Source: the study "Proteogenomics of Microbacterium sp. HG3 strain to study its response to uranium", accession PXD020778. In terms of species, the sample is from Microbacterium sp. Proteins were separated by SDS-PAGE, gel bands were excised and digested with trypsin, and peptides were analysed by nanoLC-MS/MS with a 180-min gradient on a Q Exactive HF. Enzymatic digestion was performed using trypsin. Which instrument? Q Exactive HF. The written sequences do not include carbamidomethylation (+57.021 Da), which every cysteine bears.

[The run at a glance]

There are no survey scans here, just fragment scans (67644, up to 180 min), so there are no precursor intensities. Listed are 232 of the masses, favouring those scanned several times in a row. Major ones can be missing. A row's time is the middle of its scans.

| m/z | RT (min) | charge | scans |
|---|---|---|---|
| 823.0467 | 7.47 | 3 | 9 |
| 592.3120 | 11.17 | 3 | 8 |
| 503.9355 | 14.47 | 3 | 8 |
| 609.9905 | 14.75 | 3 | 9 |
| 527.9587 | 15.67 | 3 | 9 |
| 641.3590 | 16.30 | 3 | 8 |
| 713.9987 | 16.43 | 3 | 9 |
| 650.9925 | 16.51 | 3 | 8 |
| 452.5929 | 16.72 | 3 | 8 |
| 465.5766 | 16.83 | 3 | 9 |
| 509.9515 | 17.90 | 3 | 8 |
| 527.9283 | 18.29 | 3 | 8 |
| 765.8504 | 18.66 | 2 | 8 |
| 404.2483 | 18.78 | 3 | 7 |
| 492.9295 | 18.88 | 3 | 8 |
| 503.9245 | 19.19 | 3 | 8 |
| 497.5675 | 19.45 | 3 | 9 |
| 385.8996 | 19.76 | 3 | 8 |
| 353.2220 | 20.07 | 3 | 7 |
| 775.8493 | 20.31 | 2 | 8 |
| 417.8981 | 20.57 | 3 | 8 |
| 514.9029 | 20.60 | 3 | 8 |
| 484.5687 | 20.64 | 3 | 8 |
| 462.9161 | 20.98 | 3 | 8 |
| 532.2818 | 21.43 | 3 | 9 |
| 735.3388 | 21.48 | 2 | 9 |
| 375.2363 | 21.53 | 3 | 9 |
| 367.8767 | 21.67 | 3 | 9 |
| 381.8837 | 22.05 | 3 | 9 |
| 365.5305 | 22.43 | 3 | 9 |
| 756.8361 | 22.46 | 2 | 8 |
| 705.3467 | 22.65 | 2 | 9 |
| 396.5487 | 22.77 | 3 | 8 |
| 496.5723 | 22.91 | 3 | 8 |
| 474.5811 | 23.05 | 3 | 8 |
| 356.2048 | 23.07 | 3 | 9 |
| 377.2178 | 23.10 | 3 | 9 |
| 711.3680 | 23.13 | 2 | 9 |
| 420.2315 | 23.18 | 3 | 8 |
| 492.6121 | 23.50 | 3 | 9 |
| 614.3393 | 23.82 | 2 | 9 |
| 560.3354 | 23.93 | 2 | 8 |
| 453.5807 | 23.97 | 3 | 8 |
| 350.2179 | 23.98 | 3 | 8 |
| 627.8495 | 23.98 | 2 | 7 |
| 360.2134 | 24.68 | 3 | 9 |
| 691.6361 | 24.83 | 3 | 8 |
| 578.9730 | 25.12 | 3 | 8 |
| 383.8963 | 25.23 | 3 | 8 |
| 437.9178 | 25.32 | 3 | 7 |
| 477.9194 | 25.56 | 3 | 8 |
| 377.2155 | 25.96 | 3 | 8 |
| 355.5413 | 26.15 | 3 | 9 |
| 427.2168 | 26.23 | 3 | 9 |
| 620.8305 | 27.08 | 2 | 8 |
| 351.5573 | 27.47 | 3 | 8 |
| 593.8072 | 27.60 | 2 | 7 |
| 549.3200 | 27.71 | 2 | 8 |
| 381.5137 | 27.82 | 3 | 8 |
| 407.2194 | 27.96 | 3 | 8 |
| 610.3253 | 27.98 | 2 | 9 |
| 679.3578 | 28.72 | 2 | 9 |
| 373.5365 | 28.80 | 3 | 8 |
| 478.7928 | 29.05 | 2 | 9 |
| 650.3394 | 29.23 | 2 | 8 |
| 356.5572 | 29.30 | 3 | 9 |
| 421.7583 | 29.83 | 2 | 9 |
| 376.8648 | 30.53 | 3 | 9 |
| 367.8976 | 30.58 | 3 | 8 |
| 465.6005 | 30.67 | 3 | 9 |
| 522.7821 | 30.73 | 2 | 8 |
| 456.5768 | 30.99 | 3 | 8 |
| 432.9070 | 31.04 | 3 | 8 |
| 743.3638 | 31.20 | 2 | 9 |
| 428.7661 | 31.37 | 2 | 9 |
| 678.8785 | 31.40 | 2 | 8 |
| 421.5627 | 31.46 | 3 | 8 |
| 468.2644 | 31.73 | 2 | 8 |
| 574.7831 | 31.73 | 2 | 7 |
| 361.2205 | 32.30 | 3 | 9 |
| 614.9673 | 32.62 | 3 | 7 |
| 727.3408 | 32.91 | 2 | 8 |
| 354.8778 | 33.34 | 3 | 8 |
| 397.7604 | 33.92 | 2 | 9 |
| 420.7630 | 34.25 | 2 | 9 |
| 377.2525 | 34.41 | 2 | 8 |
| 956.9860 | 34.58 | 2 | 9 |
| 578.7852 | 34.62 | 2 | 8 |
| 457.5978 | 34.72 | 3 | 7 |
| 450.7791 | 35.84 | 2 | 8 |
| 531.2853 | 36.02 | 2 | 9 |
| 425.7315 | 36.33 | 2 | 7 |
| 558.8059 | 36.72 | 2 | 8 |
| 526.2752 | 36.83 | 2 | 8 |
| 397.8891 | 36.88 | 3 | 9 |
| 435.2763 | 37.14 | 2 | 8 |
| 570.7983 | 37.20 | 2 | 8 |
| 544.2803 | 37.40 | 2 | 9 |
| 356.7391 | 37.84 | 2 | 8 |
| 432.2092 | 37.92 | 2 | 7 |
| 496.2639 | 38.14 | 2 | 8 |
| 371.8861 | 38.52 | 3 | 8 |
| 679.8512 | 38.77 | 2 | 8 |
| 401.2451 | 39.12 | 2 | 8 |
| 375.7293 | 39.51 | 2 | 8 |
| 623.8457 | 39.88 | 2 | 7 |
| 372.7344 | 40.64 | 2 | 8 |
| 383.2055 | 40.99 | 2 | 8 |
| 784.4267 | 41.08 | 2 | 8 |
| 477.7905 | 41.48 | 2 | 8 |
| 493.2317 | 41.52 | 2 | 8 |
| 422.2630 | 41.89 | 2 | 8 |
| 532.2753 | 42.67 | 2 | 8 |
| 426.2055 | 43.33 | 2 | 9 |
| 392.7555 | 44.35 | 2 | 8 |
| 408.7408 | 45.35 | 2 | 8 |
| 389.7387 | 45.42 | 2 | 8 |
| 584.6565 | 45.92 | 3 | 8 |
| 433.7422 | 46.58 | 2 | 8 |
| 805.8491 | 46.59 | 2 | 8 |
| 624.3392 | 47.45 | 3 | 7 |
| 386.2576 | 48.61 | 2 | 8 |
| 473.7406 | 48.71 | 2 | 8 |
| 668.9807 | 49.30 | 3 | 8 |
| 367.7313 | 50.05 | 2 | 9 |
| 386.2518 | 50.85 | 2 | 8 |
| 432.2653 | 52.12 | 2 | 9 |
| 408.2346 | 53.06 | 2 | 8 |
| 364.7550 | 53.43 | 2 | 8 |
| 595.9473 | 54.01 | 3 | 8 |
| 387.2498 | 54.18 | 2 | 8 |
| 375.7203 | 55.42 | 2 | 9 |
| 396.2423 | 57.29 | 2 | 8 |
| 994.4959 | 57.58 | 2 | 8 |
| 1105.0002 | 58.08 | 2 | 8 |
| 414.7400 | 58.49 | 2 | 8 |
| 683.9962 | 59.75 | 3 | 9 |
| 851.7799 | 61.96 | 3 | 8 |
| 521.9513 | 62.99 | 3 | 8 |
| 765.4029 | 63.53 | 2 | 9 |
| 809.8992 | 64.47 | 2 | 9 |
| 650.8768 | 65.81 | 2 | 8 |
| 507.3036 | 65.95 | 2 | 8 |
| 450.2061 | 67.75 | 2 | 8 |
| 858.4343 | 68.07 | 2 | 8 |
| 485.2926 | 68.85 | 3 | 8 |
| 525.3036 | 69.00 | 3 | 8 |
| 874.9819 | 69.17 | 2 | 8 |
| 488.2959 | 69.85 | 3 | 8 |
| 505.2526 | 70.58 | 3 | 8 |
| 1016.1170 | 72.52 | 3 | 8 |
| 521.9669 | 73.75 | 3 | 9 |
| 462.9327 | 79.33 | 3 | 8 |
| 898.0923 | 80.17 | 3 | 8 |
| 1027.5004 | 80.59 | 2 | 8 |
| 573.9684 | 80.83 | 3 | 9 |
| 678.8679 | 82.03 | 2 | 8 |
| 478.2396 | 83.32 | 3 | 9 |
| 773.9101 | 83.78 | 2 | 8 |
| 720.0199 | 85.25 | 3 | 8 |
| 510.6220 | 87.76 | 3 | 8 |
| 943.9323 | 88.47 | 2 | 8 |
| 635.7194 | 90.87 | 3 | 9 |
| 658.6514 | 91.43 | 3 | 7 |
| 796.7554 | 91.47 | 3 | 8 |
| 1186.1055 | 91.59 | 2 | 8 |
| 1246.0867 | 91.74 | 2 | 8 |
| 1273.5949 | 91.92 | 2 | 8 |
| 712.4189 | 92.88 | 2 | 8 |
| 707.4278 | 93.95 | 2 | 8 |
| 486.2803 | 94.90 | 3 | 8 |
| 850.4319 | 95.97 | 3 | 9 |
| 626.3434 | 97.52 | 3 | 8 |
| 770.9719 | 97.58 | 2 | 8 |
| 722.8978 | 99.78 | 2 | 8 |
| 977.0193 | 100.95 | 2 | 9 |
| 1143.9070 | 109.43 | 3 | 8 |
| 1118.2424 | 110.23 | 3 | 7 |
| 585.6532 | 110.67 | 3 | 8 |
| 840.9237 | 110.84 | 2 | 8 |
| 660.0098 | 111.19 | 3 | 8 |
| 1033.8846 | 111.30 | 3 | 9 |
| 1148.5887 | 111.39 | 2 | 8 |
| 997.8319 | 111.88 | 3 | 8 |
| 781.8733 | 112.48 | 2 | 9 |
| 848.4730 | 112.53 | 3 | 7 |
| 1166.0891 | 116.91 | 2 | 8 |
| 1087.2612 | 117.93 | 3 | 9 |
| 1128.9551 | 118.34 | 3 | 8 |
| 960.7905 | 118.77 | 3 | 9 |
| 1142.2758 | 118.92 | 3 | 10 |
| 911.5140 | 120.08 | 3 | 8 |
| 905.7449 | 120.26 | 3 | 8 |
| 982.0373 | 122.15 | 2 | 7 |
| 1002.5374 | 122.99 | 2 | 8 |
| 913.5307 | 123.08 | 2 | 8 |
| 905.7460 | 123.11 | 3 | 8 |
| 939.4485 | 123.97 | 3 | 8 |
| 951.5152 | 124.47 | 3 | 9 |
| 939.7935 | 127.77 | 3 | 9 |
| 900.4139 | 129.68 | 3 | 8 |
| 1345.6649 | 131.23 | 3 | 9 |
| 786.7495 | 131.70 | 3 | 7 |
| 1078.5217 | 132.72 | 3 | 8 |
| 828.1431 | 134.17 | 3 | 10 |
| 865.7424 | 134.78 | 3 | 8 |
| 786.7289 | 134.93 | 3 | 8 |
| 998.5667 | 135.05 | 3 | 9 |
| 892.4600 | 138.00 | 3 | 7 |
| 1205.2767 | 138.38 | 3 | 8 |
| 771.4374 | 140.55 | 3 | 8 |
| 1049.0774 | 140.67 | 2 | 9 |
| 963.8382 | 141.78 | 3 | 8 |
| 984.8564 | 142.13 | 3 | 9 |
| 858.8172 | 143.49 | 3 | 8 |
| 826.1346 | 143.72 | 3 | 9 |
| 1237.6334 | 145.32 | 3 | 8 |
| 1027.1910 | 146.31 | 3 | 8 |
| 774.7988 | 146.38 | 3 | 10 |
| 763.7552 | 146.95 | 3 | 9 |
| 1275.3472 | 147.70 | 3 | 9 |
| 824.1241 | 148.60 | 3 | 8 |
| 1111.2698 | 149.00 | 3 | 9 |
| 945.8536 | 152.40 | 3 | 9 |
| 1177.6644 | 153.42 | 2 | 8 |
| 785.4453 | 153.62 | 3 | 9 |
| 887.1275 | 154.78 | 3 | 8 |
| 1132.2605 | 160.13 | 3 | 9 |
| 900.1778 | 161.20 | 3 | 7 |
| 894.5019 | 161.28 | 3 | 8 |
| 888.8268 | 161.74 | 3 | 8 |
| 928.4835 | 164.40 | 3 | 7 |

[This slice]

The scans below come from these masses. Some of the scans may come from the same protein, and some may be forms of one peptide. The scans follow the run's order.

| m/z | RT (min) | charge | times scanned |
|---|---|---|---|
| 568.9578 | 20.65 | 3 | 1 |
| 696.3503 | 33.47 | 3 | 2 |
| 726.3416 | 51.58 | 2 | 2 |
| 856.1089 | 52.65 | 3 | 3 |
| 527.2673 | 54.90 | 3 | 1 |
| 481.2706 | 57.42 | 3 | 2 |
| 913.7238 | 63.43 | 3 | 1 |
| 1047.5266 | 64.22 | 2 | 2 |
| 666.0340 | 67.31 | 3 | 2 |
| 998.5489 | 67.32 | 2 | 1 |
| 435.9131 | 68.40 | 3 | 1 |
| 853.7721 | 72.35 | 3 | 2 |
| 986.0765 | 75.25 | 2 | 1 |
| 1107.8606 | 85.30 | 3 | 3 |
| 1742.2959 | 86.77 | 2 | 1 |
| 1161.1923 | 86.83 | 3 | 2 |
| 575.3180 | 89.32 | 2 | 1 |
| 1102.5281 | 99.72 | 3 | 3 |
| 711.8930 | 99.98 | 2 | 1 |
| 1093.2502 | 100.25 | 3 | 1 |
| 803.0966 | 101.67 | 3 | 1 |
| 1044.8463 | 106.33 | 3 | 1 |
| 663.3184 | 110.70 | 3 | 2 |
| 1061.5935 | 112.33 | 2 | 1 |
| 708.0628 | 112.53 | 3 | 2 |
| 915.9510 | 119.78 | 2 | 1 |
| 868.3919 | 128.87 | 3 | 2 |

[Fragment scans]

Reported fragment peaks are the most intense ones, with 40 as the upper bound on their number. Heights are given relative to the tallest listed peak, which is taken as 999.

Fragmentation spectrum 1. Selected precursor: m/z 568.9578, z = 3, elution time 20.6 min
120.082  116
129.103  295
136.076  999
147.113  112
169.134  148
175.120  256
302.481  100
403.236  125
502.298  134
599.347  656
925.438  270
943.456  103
Ranked matches:
1) EATSRPATEYPVVER (very likely)
Protein: a variant or close relative of Sulfurtransferase (NMQ05_08525, A0ACD4BAV4, Microbacterium maritypicum)
Matched peaks: 136.08 Y immonium, 175.12 y1, 403.24 y3, 502.30 y4, 599.35 y5, 925.44 b9-H2O, 943.46 b9

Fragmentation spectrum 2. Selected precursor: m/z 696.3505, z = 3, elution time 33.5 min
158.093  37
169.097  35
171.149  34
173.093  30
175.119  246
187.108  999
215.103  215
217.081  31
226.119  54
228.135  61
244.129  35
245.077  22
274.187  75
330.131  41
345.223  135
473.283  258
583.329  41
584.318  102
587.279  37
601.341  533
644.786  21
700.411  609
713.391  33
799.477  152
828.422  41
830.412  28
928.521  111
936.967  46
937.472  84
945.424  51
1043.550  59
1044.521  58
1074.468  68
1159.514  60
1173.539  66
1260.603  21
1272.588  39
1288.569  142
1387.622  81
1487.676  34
Ranked matches:
1) DVDKDRVSEDEVVQQAVR (near certain)
Matched peaks: 158.09 y1-NH3, 175.12 y1, 187.11 a2, 215.10 b2, 217.08 int. SE, 228.14 int. VQ, 244.13 int. DK, 245.08 int. ED, 274.19 y2, 330.13 b3, 345.22 y3, 473.28 y4, 584.32 y5-NH3, 601.34 y5, 644.79 b11++, 700.41 y6, 799.48 y7, 828.42 b7, 928.52 y8, 936.97 y16++, 937.47 y16++ isotope, 1043.55 y9, 1159.51 b10, 1288.57 b11, 1387.62 b12

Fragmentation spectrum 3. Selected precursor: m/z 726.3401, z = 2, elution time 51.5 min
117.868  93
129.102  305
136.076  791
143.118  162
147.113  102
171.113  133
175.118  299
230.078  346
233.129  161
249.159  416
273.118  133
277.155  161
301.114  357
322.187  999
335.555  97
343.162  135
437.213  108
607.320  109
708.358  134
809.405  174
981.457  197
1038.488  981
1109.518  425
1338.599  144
Ranked matches:
1) LGGDAGGDTTGLDFR (near certain)
Matched peaks: 143.12 a2, 171.11 b2, 175.12 y1, 230.08 int. GGD, 301.11 int. GGDA, 322.19 y2, 343.16 b4, 437.21 y3, 607.32 y5, 708.36 y6, 809.41 y7, 981.46 y9, 1038.49 y10, 1109.52 y11, 1338.60 y14

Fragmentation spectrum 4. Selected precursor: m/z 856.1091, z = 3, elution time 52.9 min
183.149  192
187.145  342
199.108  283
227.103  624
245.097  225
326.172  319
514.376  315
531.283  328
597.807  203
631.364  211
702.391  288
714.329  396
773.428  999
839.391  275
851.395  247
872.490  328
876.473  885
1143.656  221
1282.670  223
Ranked matches:
1) GRYEAHHGVTISDSALVAAAALSNR (very likely)
Matched peaks: 631.36 y6, 702.39 y7, 714.33 b6, 773.43 y8, 839.39 b16-NH3++, 851.40 b7, 872.49 y9, 1143.66 y12

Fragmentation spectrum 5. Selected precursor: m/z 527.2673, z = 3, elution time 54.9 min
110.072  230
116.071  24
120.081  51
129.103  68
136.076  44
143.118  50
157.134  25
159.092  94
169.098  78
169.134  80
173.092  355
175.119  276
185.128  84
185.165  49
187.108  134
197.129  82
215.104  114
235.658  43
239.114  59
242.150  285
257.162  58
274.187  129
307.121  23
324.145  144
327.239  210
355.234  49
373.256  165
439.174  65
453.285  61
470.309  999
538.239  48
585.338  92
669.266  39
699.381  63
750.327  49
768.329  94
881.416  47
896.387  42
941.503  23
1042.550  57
Ranked matches:
1) VDWHTELNDPVVR (near certain)
Protein: Sulfurtransferase (NMQ05_08525, A0ACD4BAV4, Microbacterium maritypicum)
Matched peaks: 110.07 H immonium, 159.09 W immonium, 169.13 int. PV-CO, 175.12 y1, 187.11 a2, 197.13 int. PV, 215.10 b2, 235.66 y4++, 239.11 int. HT, 257.16 y2-NH3, 274.19 y2, 324.15 int. WH, 373.26 y3, 439.17 int. DWH, 453.29 y4-NH3, 470.31 y4, 538.24 b4, 585.34 y5, 699.38 y6, 750.33 b6-H2O, 768.33 b6, 881.42 b7, 941.50 y8, 1042.55 y9

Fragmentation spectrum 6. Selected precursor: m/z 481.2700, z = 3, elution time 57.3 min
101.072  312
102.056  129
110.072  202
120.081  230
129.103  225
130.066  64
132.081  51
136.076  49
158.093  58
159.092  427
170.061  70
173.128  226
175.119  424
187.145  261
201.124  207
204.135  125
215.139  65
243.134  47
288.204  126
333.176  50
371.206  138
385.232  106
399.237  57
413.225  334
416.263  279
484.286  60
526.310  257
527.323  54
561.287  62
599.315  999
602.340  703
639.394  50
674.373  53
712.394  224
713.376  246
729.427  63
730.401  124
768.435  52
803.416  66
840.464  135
Ranked matches:
1) VRDIDLQWQLR (near certain)
Protein: Uncharacterized protein (MLI01_17730, A0A4Y4B567, Microbacterium maritypicum)
Matched peaks: 101.07 Q immonium, 120.08 b2-NH3++, 158.09 y1-NH3, 159.09 W immonium, 175.12 y1, 288.20 y2, 371.21 b3, 399.24 y3-NH3, 416.26 y3, 484.29 b4, 599.32 b5, 602.34 y4, 712.39 b6, 713.38 y5-NH3, 730.40 y5, 840.46 b7
Likely co-fragmented peptide: RANALLELDIEGK (3+, m/z 481.27): 204.14 y2, 333.18 y3, 413.23 b4, 526.31 b5, 561.29 y5, 639.39 b6, 674.37 y6, 768.44 b7, 803.42 y7

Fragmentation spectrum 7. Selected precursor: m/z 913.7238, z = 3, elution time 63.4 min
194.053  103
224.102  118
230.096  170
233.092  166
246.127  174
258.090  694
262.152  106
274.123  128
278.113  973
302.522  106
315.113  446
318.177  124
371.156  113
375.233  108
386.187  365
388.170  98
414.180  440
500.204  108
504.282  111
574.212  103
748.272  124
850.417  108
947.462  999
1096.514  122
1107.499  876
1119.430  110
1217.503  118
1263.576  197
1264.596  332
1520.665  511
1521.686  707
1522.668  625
Ranked matches:
1) CLNCAEGPTDVPCGTCPSCVELSR (very likely)
Matched peaks: 246.13 a2, 262.15 y2, 274.12 b2, 315.11 int. PCG, 371.16 int. GPTD, 375.23 y3, 388.17 b3, 414.18 int. VPCG, 504.28 y4, 748.27 b6, 850.42 y7, 947.46 y8, 1107.50 y9, 1217.50 b11, 1522.67 y13

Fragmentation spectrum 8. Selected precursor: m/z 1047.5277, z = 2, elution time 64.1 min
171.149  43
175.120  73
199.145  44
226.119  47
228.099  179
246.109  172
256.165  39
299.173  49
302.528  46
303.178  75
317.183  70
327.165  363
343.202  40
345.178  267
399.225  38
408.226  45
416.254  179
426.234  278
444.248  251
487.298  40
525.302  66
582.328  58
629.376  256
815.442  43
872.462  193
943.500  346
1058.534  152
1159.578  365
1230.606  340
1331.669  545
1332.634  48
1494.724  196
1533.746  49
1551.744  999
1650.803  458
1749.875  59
Ranked matches:
1) TGSVVVGYTATDAGADAAALGAR (near certain)
Protein: Universal stress protein (NMQ05_14305, A0ACD4B3Q7, Microbacterium maritypicum)
Matched peaks: 171.15 int. VV-CO, 175.12 y1, 199.15 int. VV, 228.10 b3-H2O, 246.11 b3, 256.17 int. VVG, 303.18 y3, 317.18 a4, 327.17 b4-H2O, 343.20 int. GSVV, 345.18 b4, 416.25 a5, 426.23 b5-H2O, 444.25 b5, 487.30 y5, 525.30 b6-H2O, 582.33 b7-H2O, 629.38 y7, 815.44 y9, 872.46 y10, 943.50 y11, 1058.53 y12, 1159.58 y13, 1230.61 y14, 1331.67 y15, 1332.63 b15-H2O, 1494.72 y16, 1533.75 y17-H2O, 1551.74 y17, 1650.80 y18, 1749.88 y19

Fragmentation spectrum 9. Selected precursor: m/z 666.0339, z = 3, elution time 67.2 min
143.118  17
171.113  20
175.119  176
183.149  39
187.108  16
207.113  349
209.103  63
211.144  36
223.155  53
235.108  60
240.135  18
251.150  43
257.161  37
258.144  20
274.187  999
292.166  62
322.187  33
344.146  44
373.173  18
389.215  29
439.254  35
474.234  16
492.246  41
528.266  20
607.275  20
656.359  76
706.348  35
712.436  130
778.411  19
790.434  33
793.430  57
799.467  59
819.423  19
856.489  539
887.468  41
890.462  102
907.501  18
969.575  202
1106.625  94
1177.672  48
Ranked matches:
1) AYKEDVLAHIGSPLIDVR (near certain)
Protein: Sulfurtransferase (NMQ05_08525, A0ACD4BAV4, Microbacterium maritypicum)
Matched peaks: 143.12 int. IG-CO, 171.11 int. IG, 175.12 y1, 183.15 int. PL-CO, 207.11 a2, 209.10 int. AH, 211.14 int. PL, 223.16 int. HI-CO, 235.11 b2, 240.14 int. KE-H2O, 251.15 int. HI, 257.16 y2-NH3, 258.14 int. KE, 274.19 y2, 292.17 int. YK, 322.19 int. LAH, 344.15 int. EDV, 373.17 int. KED, 389.22 y3, 439.25 int. PLID, 474.23 b4-H2O, 492.25 b4, 607.28 b5, 712.44 y6, 799.47 y7, 819.42 b7, 856.49 y8, 890.46 b8, 969.58 y9, 1106.63 y10, 1177.67 y11

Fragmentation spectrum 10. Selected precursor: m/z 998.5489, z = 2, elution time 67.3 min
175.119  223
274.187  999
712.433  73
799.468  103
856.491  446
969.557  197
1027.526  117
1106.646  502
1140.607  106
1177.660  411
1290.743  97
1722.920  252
The same neutral mass as scan 9, at another charge and at about the same time. Shared peaks include scan 9's y1, y2, y6, y7, y8, y9, y10 and y11.
Ranked matches:
1) AYKEDVLAHIGSPLIDVR (near certain)
Protein: Sulfurtransferase (NMQ05_08525, A0ACD4BAV4, Microbacterium maritypicum)
Matched peaks: 175.12 y1, 274.19 y2, 712.43 y6, 799.47 y7, 856.49 y8, 969.56 y9, 1027.53 b9, 1106.65 y10, 1140.61 b10, 1177.66 y11, 1290.74 y12, 1722.92 b16

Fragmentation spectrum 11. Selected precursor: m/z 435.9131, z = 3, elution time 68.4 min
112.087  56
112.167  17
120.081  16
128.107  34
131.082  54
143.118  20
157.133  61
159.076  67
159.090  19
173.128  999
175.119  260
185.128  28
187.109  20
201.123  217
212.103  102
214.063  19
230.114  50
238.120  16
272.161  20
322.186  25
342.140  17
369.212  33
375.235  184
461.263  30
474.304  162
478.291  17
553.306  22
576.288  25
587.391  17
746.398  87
Ranked matches:
1) SLASALGLDFRR (very likely)
Protein: MoxR family ATPase (PWF71_06700, A0AAJ6AR22, Microbacterium maritypicum)
Matched peaks: 112.09 R-NH3 immonium, 120.08 F immonium, 131.08 int. AS-CO, 157.13 int. LA-CO, 159.08 int. AS, 173.13 a2, 175.12 y1, 185.13 int. LA, 201.12 b2, 212.10 int. ASA-H2O, 230.11 int. ASA, 272.16 b3, 461.26 y3-NH3, 478.29 y3, 553.31 y10++, 576.29 y4-NH3, 746.40 y6-NH3

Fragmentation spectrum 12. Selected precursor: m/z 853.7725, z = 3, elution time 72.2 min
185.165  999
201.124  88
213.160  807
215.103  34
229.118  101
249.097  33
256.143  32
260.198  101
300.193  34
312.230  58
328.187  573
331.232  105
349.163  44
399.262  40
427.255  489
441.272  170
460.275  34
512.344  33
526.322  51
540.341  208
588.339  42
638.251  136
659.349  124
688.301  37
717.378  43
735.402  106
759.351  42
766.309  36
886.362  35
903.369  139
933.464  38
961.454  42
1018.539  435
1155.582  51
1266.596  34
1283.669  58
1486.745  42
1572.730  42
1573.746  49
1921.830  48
Ranked matches:
1) VIVDLVPNHSSDQHPWFQEALK (near certain)
Matched peaks: 185.17 a2, 201.12 int. DL-CO, 213.16 b2, 215.10 int. VD, 229.12 int. DL, 260.20 y2, 312.23 b3, 328.19 int. IVD, 331.23 y3, 349.16 int. PNH, 399.26 a4, 427.26 b4, 441.27 int. IVDL, 460.28 y4, 512.34 a5, 540.34 b5, 588.34 y5, 638.25 int. PNHSSD, 735.40 y6, 759.35 int. PWFQEA, 1018.54 y8, 1155.58 y9, 1283.67 y10, 1572.73 y13, 1573.75 y13 isotope

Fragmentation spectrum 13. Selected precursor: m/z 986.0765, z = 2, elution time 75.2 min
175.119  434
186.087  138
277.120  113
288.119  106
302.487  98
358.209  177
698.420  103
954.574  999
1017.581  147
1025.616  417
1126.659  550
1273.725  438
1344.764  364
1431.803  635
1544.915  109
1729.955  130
Ranked matches:
1) LKGQLSAFTAPQLGSLAIR (very likely)
Matched peaks: 175.12 y1, 186.09 int. GQ, 698.42 b7, 954.57 y9, 1017.58 b10, 1025.62 y10, 1126.66 y11, 1273.73 y12, 1344.76 y13, 1431.80 y14, 1729.96 y17

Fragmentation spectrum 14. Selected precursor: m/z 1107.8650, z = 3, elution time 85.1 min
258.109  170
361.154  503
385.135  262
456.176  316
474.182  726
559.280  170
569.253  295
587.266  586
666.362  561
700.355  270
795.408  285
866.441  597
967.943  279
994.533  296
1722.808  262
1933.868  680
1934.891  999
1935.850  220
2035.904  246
Ranked matches:
1) DTEGALLNLM(+15.99)NVTPDGDYQTYKAESGAYIR (very likely)
Matched peaks: 258.11 int. EGA, 361.15 int. M(+15.99)NV, 385.14 b4-H2O, 456.18 b5-H2O, 474.18 b5, 569.25 b6-H2O, 587.27 b6, 666.36 y6, 700.36 b7, 795.41 y7, 866.44 y8, 994.53 y9, 1933.87 y17, 1935.85 b18

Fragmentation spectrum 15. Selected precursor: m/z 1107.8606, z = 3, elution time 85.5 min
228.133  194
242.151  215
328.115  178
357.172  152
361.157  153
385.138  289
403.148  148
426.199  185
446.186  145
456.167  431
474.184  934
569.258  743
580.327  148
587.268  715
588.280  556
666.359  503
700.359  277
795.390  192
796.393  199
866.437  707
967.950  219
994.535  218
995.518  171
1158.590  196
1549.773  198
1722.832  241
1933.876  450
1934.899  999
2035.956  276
Same precursor as scan 14 and at about the same time. Shared peaks include that scan's b5, b6, b7, y6, y7, y8, y9 and y17.
Ranked matches:
1) DTEGALLNLM(+15.99)NVTPDGDYQTYKAESGAYIR (very likely)
Matched peaks: 228.13 int. LN, 242.15 int. GAL, 328.12 b3-H2O, 361.16 int. M(+15.99)NV, 385.14 b4-H2O, 403.15 b4, 446.19 a5, 456.17 b5-H2O, 474.18 b5, 569.26 b6-H2O, 587.27 b6, 666.36 y6, 700.36 b7, 795.39 y7, 796.39 b8-H2O, 866.44 y8, 994.54 y9, 1549.77 y13, 1933.88 y17

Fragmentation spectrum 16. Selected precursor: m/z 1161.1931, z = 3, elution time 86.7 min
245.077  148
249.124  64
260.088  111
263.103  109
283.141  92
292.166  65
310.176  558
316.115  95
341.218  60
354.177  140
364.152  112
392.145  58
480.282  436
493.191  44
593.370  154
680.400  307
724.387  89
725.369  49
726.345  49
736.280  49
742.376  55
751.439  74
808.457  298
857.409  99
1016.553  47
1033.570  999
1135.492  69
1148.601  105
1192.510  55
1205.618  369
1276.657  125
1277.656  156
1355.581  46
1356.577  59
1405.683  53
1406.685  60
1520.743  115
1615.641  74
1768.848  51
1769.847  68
Ranked matches:
1) IINDGGTADYDGYSGDVTFDEAGDPQGASIGIYK (near certain)
Matched peaks: 245.08 int. DE, 249.12 int. TF, 260.09 int. SGD, 263.10 int. FD, 283.14 int. PQG, 292.17 y2-H2O, 310.18 y2, 316.12 int. DEA, 341.22 b3, 354.18 int. PQGA, 364.15 int. TFD, 392.15 int. FDE, 480.28 y4, 493.19 int. TFDE, 593.37 y5, 680.40 y6, 742.38 b8, 751.44 y7, 808.46 y8, 857.41 b9, 1016.55 y10-NH3, 1033.57 y10, 1135.49 b11, 1148.60 y11, 1192.51 b12, 1205.62 y12, 1276.66 y13, 1277.66 y13 isotope, 1355.58 b13, 1356.58 b13 isotope, 1520.74 y15, 1768.85 y17, 1769.85 y17 isotope

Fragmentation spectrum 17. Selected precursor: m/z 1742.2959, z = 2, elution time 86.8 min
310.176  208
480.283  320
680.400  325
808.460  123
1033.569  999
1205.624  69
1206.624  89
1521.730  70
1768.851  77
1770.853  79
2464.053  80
Ranked matches:
1) IINDGGTADYDGYSGDVTFDEAGDPQGASIGIYK via the M+2 peak (toss-up)
Matched peaks: 310.18 y2, 480.28 y4, 680.40 y6, 808.46 y8, 1033.57 y10, 1205.62 y12, 1206.62 y12 isotope, 1768.85 y17

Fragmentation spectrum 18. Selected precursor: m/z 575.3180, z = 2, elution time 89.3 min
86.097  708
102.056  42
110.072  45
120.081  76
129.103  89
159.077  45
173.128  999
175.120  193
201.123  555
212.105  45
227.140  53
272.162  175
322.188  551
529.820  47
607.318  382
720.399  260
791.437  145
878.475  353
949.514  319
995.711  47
Against scan 11, the neutral mass is about 156.10 Da lighter. Recurring here: scan 11's b2, b3 and y1. Moved by the same mass: scan 11's y3 to 322.19 (y2 here).
Ranked matches:
1) SLASALGLDFR (near certain)
Protein: MoxR family ATPase (PWF71_06700, A0AAJ6AR22, Microbacterium maritypicum)
Matched peaks: 86.10 L/I immonium, 120.08 F immonium, 159.08 int. AS, 173.13 a2, 175.12 y1, 201.12 b2, 272.16 b3, 322.19 y2, 607.32 y5, 720.40 y6, 791.44 y7, 878.48 y8, 949.51 y9

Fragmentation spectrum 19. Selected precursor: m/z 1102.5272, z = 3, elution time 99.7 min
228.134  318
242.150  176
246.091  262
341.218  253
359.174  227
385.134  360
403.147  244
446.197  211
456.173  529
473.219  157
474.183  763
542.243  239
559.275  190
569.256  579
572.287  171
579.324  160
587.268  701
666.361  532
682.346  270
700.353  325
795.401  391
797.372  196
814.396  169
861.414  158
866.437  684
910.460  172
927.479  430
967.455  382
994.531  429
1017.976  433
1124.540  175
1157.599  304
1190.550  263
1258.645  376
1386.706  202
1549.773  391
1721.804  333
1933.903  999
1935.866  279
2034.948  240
Compared with scan 15, this peptide measures about 16.00 Da lighter. Shared peaks include that scan's b6, b7, y6, y7, y8, y9, y13 and y17.
Ranked matches:
1) DTEGALLNLMNVTPDGDYQTYKAESGAYIR (near certain)
Matched peaks: 228.13 int. LN, 242.15 int. GAL, 246.09 int. MN, 341.22 int. LLN, 359.17 int. NLM, 385.13 b4-H2O, 403.15 b4, 456.17 b5-H2O, 473.22 int. NLMN, 474.18 b5, 559.28 a6, 569.26 b6-H2O, 579.32 y5, 587.27 b6, 666.36 y6, 682.35 b7-H2O, 700.35 b7, 795.40 y7, 797.37 b8-NH3, 814.40 b8, 861.41 y15++, 866.44 y8, 910.46 b9-NH3, 927.48 b9, 967.46 y17++, 994.53 y9, 1017.98 y18++, 1124.54 y20++, 1157.60 y10, 1258.65 y11, 1386.71 y12, 1549.77 y13, 1721.80 y15, 1933.90 y17, 2034.95 y18

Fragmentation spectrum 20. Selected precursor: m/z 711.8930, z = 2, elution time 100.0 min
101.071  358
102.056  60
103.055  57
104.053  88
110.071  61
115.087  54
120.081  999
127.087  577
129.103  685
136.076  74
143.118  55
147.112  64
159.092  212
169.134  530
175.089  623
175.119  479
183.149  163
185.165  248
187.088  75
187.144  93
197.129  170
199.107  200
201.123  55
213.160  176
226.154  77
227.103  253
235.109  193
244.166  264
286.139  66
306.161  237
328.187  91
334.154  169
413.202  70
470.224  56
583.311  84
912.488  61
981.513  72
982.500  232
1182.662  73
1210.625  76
Ranked matches: unknown

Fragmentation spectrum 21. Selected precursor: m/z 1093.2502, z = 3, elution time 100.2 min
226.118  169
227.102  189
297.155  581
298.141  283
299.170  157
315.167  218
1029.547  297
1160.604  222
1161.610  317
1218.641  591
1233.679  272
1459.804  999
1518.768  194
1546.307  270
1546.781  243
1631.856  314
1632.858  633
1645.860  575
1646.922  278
Ranked matches:
1) AAAANVDRFLMGTTVLPEPVRPSDVAIGLQPA via the M+1 peak (toss-up)
2) AAAANVDRFLMGTTVLPEPVRPSDVALGLQPA via the M+1 peak (long shot)
I/L variants: identical fragment masses.
Matched peaks under the best match: 297.16 y3-H2O, 298.14 y3-NH3, 299.17 int. GLQ, 315.17 y3, 1029.55 b10, 1160.60 b11, 1161.61 b11 isotope, 1518.77 b15, 1631.86 b16, 1632.86 b16 isotope, 1645.86 y16

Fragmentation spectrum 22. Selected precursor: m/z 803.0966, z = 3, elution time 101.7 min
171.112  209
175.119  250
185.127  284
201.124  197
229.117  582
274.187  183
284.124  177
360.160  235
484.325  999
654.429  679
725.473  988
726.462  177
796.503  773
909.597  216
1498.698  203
Ranked matches:
1) IDMVAEFGVKEYDIAAAVPIVR via the M+1 peak (very likely)
Protein: Histidinol-phosphatase (PWF71_09480, A0AAJ5SGY7, Microbacterium maritypicum)
Matched peaks: 171.11 int. VA, 175.12 y1, 185.13 int. IA, 201.12 a2, 229.12 b2, 274.19 y2, 360.16 b3, 484.33 y4, 654.43 y6, 725.47 y7, 796.50 y8

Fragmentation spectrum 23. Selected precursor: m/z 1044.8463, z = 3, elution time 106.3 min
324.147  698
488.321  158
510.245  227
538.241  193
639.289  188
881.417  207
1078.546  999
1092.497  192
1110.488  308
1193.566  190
Ranked matches:
1) VDWHTELNDPVVRDYVDGEGFAELLSR via the M+1 peak (very likely)
Protein: Sulfurtransferase (NMQ05_08525, A0ACD4BAV4, Microbacterium maritypicum)
Matched peaks: 324.15 int. WH, 488.32 y4, 510.25 a4, 538.24 b4, 639.29 b5, 881.42 b7, 1078.55 y10, 1110.49 b9

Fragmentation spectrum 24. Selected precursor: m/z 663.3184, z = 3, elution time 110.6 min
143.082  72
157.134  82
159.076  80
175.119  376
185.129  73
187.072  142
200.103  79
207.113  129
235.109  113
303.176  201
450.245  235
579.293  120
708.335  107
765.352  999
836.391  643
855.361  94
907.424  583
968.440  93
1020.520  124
Ranked matches:
1) FSESFAEGLIAAGEEFGAR (near certain)
Protein: Universal stress protein (NMQ05_14305, A0ACD4B3Q7, Microbacterium maritypicum)
Matched peaks: 143.08 int. AA, 157.13 int. IA-CO, 159.08 int. EG-CO, 175.12 y1, 185.13 int. IA, 187.07 int. EG, 200.10 int. AAG, 207.11 a2, 235.11 b2, 303.18 y3, 450.25 y4, 579.29 y5, 708.34 y6, 765.35 y7, 836.39 y8, 855.36 b8, 907.42 y9, 968.44 b9, 1020.52 y10

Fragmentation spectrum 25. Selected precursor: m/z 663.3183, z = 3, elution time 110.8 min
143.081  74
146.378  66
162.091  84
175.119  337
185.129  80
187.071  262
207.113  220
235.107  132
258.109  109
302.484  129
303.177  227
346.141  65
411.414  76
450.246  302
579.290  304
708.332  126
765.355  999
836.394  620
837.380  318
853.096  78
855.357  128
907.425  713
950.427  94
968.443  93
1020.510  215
The same precursor as scan 24 and at about the same time. Recurring here: that scan's y3, y4, y5, y6, y7, y8, y9 and y10.
Ranked matches:
1) FSESFAEGLIAAGEEFGAR (near certain)
Protein: Universal stress protein (NMQ05_14305, A0ACD4B3Q7, Microbacterium maritypicum)
Matched peaks: 143.08 int. AA, 175.12 y1, 185.13 int. IA, 187.07 int. EG, 207.11 a2, 235.11 b2, 258.11 int. AEG, 303.18 y3, 346.14 b3-H2O, 450.25 y4, 579.29 y5, 708.33 y6, 765.36 y7, 836.39 y8, 855.36 b8, 907.43 y9, 950.43 b9-H2O, 968.44 b9, 1020.51 y10

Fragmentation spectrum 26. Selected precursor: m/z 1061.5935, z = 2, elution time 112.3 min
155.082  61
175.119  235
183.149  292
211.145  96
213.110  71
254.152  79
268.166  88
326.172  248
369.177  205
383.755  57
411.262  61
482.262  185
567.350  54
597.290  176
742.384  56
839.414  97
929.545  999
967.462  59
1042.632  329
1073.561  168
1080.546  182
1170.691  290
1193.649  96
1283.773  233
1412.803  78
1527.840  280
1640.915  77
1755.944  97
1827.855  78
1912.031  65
Ranked matches:
1) IPGVDLDELQLPSTVLTGVR (near certain)
Matched peaks: 155.08 int. PG, 175.12 y1, 183.15 a2, 211.15 b2, 254.15 int. PGV, 268.17 b3, 369.18 int. PGVD, 482.26 b5, 597.29 int. PGVDLD, 839.41 b8, 929.55 y9, 1042.63 y10, 1080.55 b10, 1170.69 y11, 1193.65 b11, 1283.77 y12, 1412.80 y13, 1527.84 y14, 1640.92 y15, 1755.94 y16, 1912.03 y18

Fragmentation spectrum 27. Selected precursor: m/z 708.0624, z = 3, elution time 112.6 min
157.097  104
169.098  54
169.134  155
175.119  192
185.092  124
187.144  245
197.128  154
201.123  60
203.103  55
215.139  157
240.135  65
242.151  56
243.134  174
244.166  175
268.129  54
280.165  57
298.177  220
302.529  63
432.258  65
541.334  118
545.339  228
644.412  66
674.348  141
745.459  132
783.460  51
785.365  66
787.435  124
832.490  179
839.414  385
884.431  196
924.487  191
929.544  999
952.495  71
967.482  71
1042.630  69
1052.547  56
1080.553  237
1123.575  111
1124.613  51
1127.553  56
Same neutral mass as scan 26, at another charge and at about the same time. Shared peaks include that scan's b8, b10, y1, y9 and y10.
Ranked matches:
1) IPGVDLDELQLPSTVLTGVR (near certain)
Matched peaks: 157.10 int. GV, 175.12 y1, 185.09 int. PS, 187.14 int. LT-CO, 197.13 int. LT-H2O, 201.12 int. TV, 215.14 int. LT, 242.15 int. LQ, 243.13 int. EL, 280.17 int. LPS-H2O, 298.18 int. LPS, 432.26 y4, 545.34 y5, 644.41 y6, 745.46 y7, 832.49 y8, 839.41 b8, 929.54 y9, 952.50 b9, 1042.63 y10, 1080.55 b10

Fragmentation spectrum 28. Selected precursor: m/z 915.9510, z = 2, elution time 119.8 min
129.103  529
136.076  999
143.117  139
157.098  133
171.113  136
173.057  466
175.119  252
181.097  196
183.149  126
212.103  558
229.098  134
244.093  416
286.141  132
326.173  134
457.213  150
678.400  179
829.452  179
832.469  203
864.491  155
Ranked matches: unknown

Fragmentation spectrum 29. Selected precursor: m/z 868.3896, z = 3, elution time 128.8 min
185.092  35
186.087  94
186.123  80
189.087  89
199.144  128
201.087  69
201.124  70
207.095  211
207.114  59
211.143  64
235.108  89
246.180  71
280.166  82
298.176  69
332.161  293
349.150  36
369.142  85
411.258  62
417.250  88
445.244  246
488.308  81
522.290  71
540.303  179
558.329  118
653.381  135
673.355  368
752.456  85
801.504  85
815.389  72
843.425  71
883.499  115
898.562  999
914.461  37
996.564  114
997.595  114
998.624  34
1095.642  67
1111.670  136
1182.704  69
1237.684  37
Ranked matches:
1) EADAVDEWLKQYGDQFDWTVTS (toss-up)
Matched peaks: 189.09 y2-H2O, 201.09 b2, 207.10 y2, 369.14 b4-H2O

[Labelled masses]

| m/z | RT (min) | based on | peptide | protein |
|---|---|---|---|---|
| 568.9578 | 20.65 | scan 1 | EATSRPATEYPVVER | a variant or close relative of Sulfurtransferase (A0ACD4BAV4) |
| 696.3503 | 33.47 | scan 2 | DVDKDRVSEDEVVQQAVR | - |
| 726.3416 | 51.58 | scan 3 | LGGDAGGDTTGLDFR | - |
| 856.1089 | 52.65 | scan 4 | GRYEAHHGVTISDSALVAAAALSNR | - |
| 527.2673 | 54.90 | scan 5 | VDWHTELNDPVVR | Sulfurtransferase (A0ACD4BAV4) |
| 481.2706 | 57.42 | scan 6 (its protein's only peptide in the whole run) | VRDIDLQWQLR | Uncharacterized protein (A0A4Y4B567) (rests on one peptide) |
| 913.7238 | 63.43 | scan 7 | CLNCAEGPTDVPCGTCPSCVELSR | - |
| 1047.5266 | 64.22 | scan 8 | TGSVVVGYTATDAGADAAALGAR | Universal stress protein (A0ACD4B3Q7) |
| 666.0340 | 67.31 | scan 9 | AYKEDVLAHIGSPLIDVR | Sulfurtransferase (A0ACD4BAV4) |
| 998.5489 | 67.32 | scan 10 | AYKEDVLAHIGSPLIDVR | Sulfurtransferase (A0ACD4BAV4) |
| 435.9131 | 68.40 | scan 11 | SLASALGLDFRR | MoxR family ATPase (A0AAJ6AR22) |
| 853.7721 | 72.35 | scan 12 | VIVDLVPNHSSDQHPWFQEALK | - |
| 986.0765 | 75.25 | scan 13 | LKGQLSAFTAPQLGSLAIR | - |
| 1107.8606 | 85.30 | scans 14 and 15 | DTEGALLNLM(+15.99)NVTPDGDYQTYKAESGAYIR | - |
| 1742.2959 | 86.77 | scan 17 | IINDGGTADYDGYSGDVTFDEAGDPQGASIGIYK via the M+2 peak (uncertain) | - |
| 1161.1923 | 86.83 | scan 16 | IINDGGTADYDGYSGDVTFDEAGDPQGASIGIYK | - |
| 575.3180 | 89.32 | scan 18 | SLASALGLDFR | MoxR family ATPase (A0AAJ6AR22) |
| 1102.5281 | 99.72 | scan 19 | DTEGALLNLMNVTPDGDYQTYKAESGAYIR | - |
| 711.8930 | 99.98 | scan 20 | unlabelled | - |
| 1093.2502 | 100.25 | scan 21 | AAAANVDRFLMGTTVLPEPVRPSDVAIGLQPA via the M+1 peak (only a guess) | - |
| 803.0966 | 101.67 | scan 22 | IDMVAEFGVKEYDIAAAVPIVR via the M+1 peak | Histidinol-phosphatase (A0AAJ5SGY7) |
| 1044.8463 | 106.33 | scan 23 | VDWHTELNDPVVRDYVDGEGFAELLSR via the M+1 peak | Sulfurtransferase (A0ACD4BAV4) |
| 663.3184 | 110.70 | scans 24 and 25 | FSESFAEGLIAAGEEFGAR | Universal stress protein (A0ACD4B3Q7) |
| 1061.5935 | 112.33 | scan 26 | IPGVDLDELQLPSTVLTGVR | - |
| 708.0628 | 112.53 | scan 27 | IPGVDLDELQLPSTVLTGVR | - |
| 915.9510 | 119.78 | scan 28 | unlabelled | - |
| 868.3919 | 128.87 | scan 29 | EADAVDEWLKQYGDQFDWTVTS (uncertain) | - |

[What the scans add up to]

- Scans 1, 5, 9, 10 and 23: 4 peptides of Sulfurtransferase (NMQ05_08525, A0ACD4BAV4, Microbacterium maritypicum) or of its close relatives.
- Scans 8, 24 and 25: 2 peptides of Universal stress protein (NMQ05_14305, A0ACD4B3Q7, Microbacterium maritypicum). These scans cover residues 2-24 and 86-104 of its 294 residues.
- Scans 11 and 18: 2 peptides of MoxR family ATPase (PWF71_06700, A0AAJ6AR22, Microbacterium maritypicum). These scans cover residues 60-71 of its 323 residues.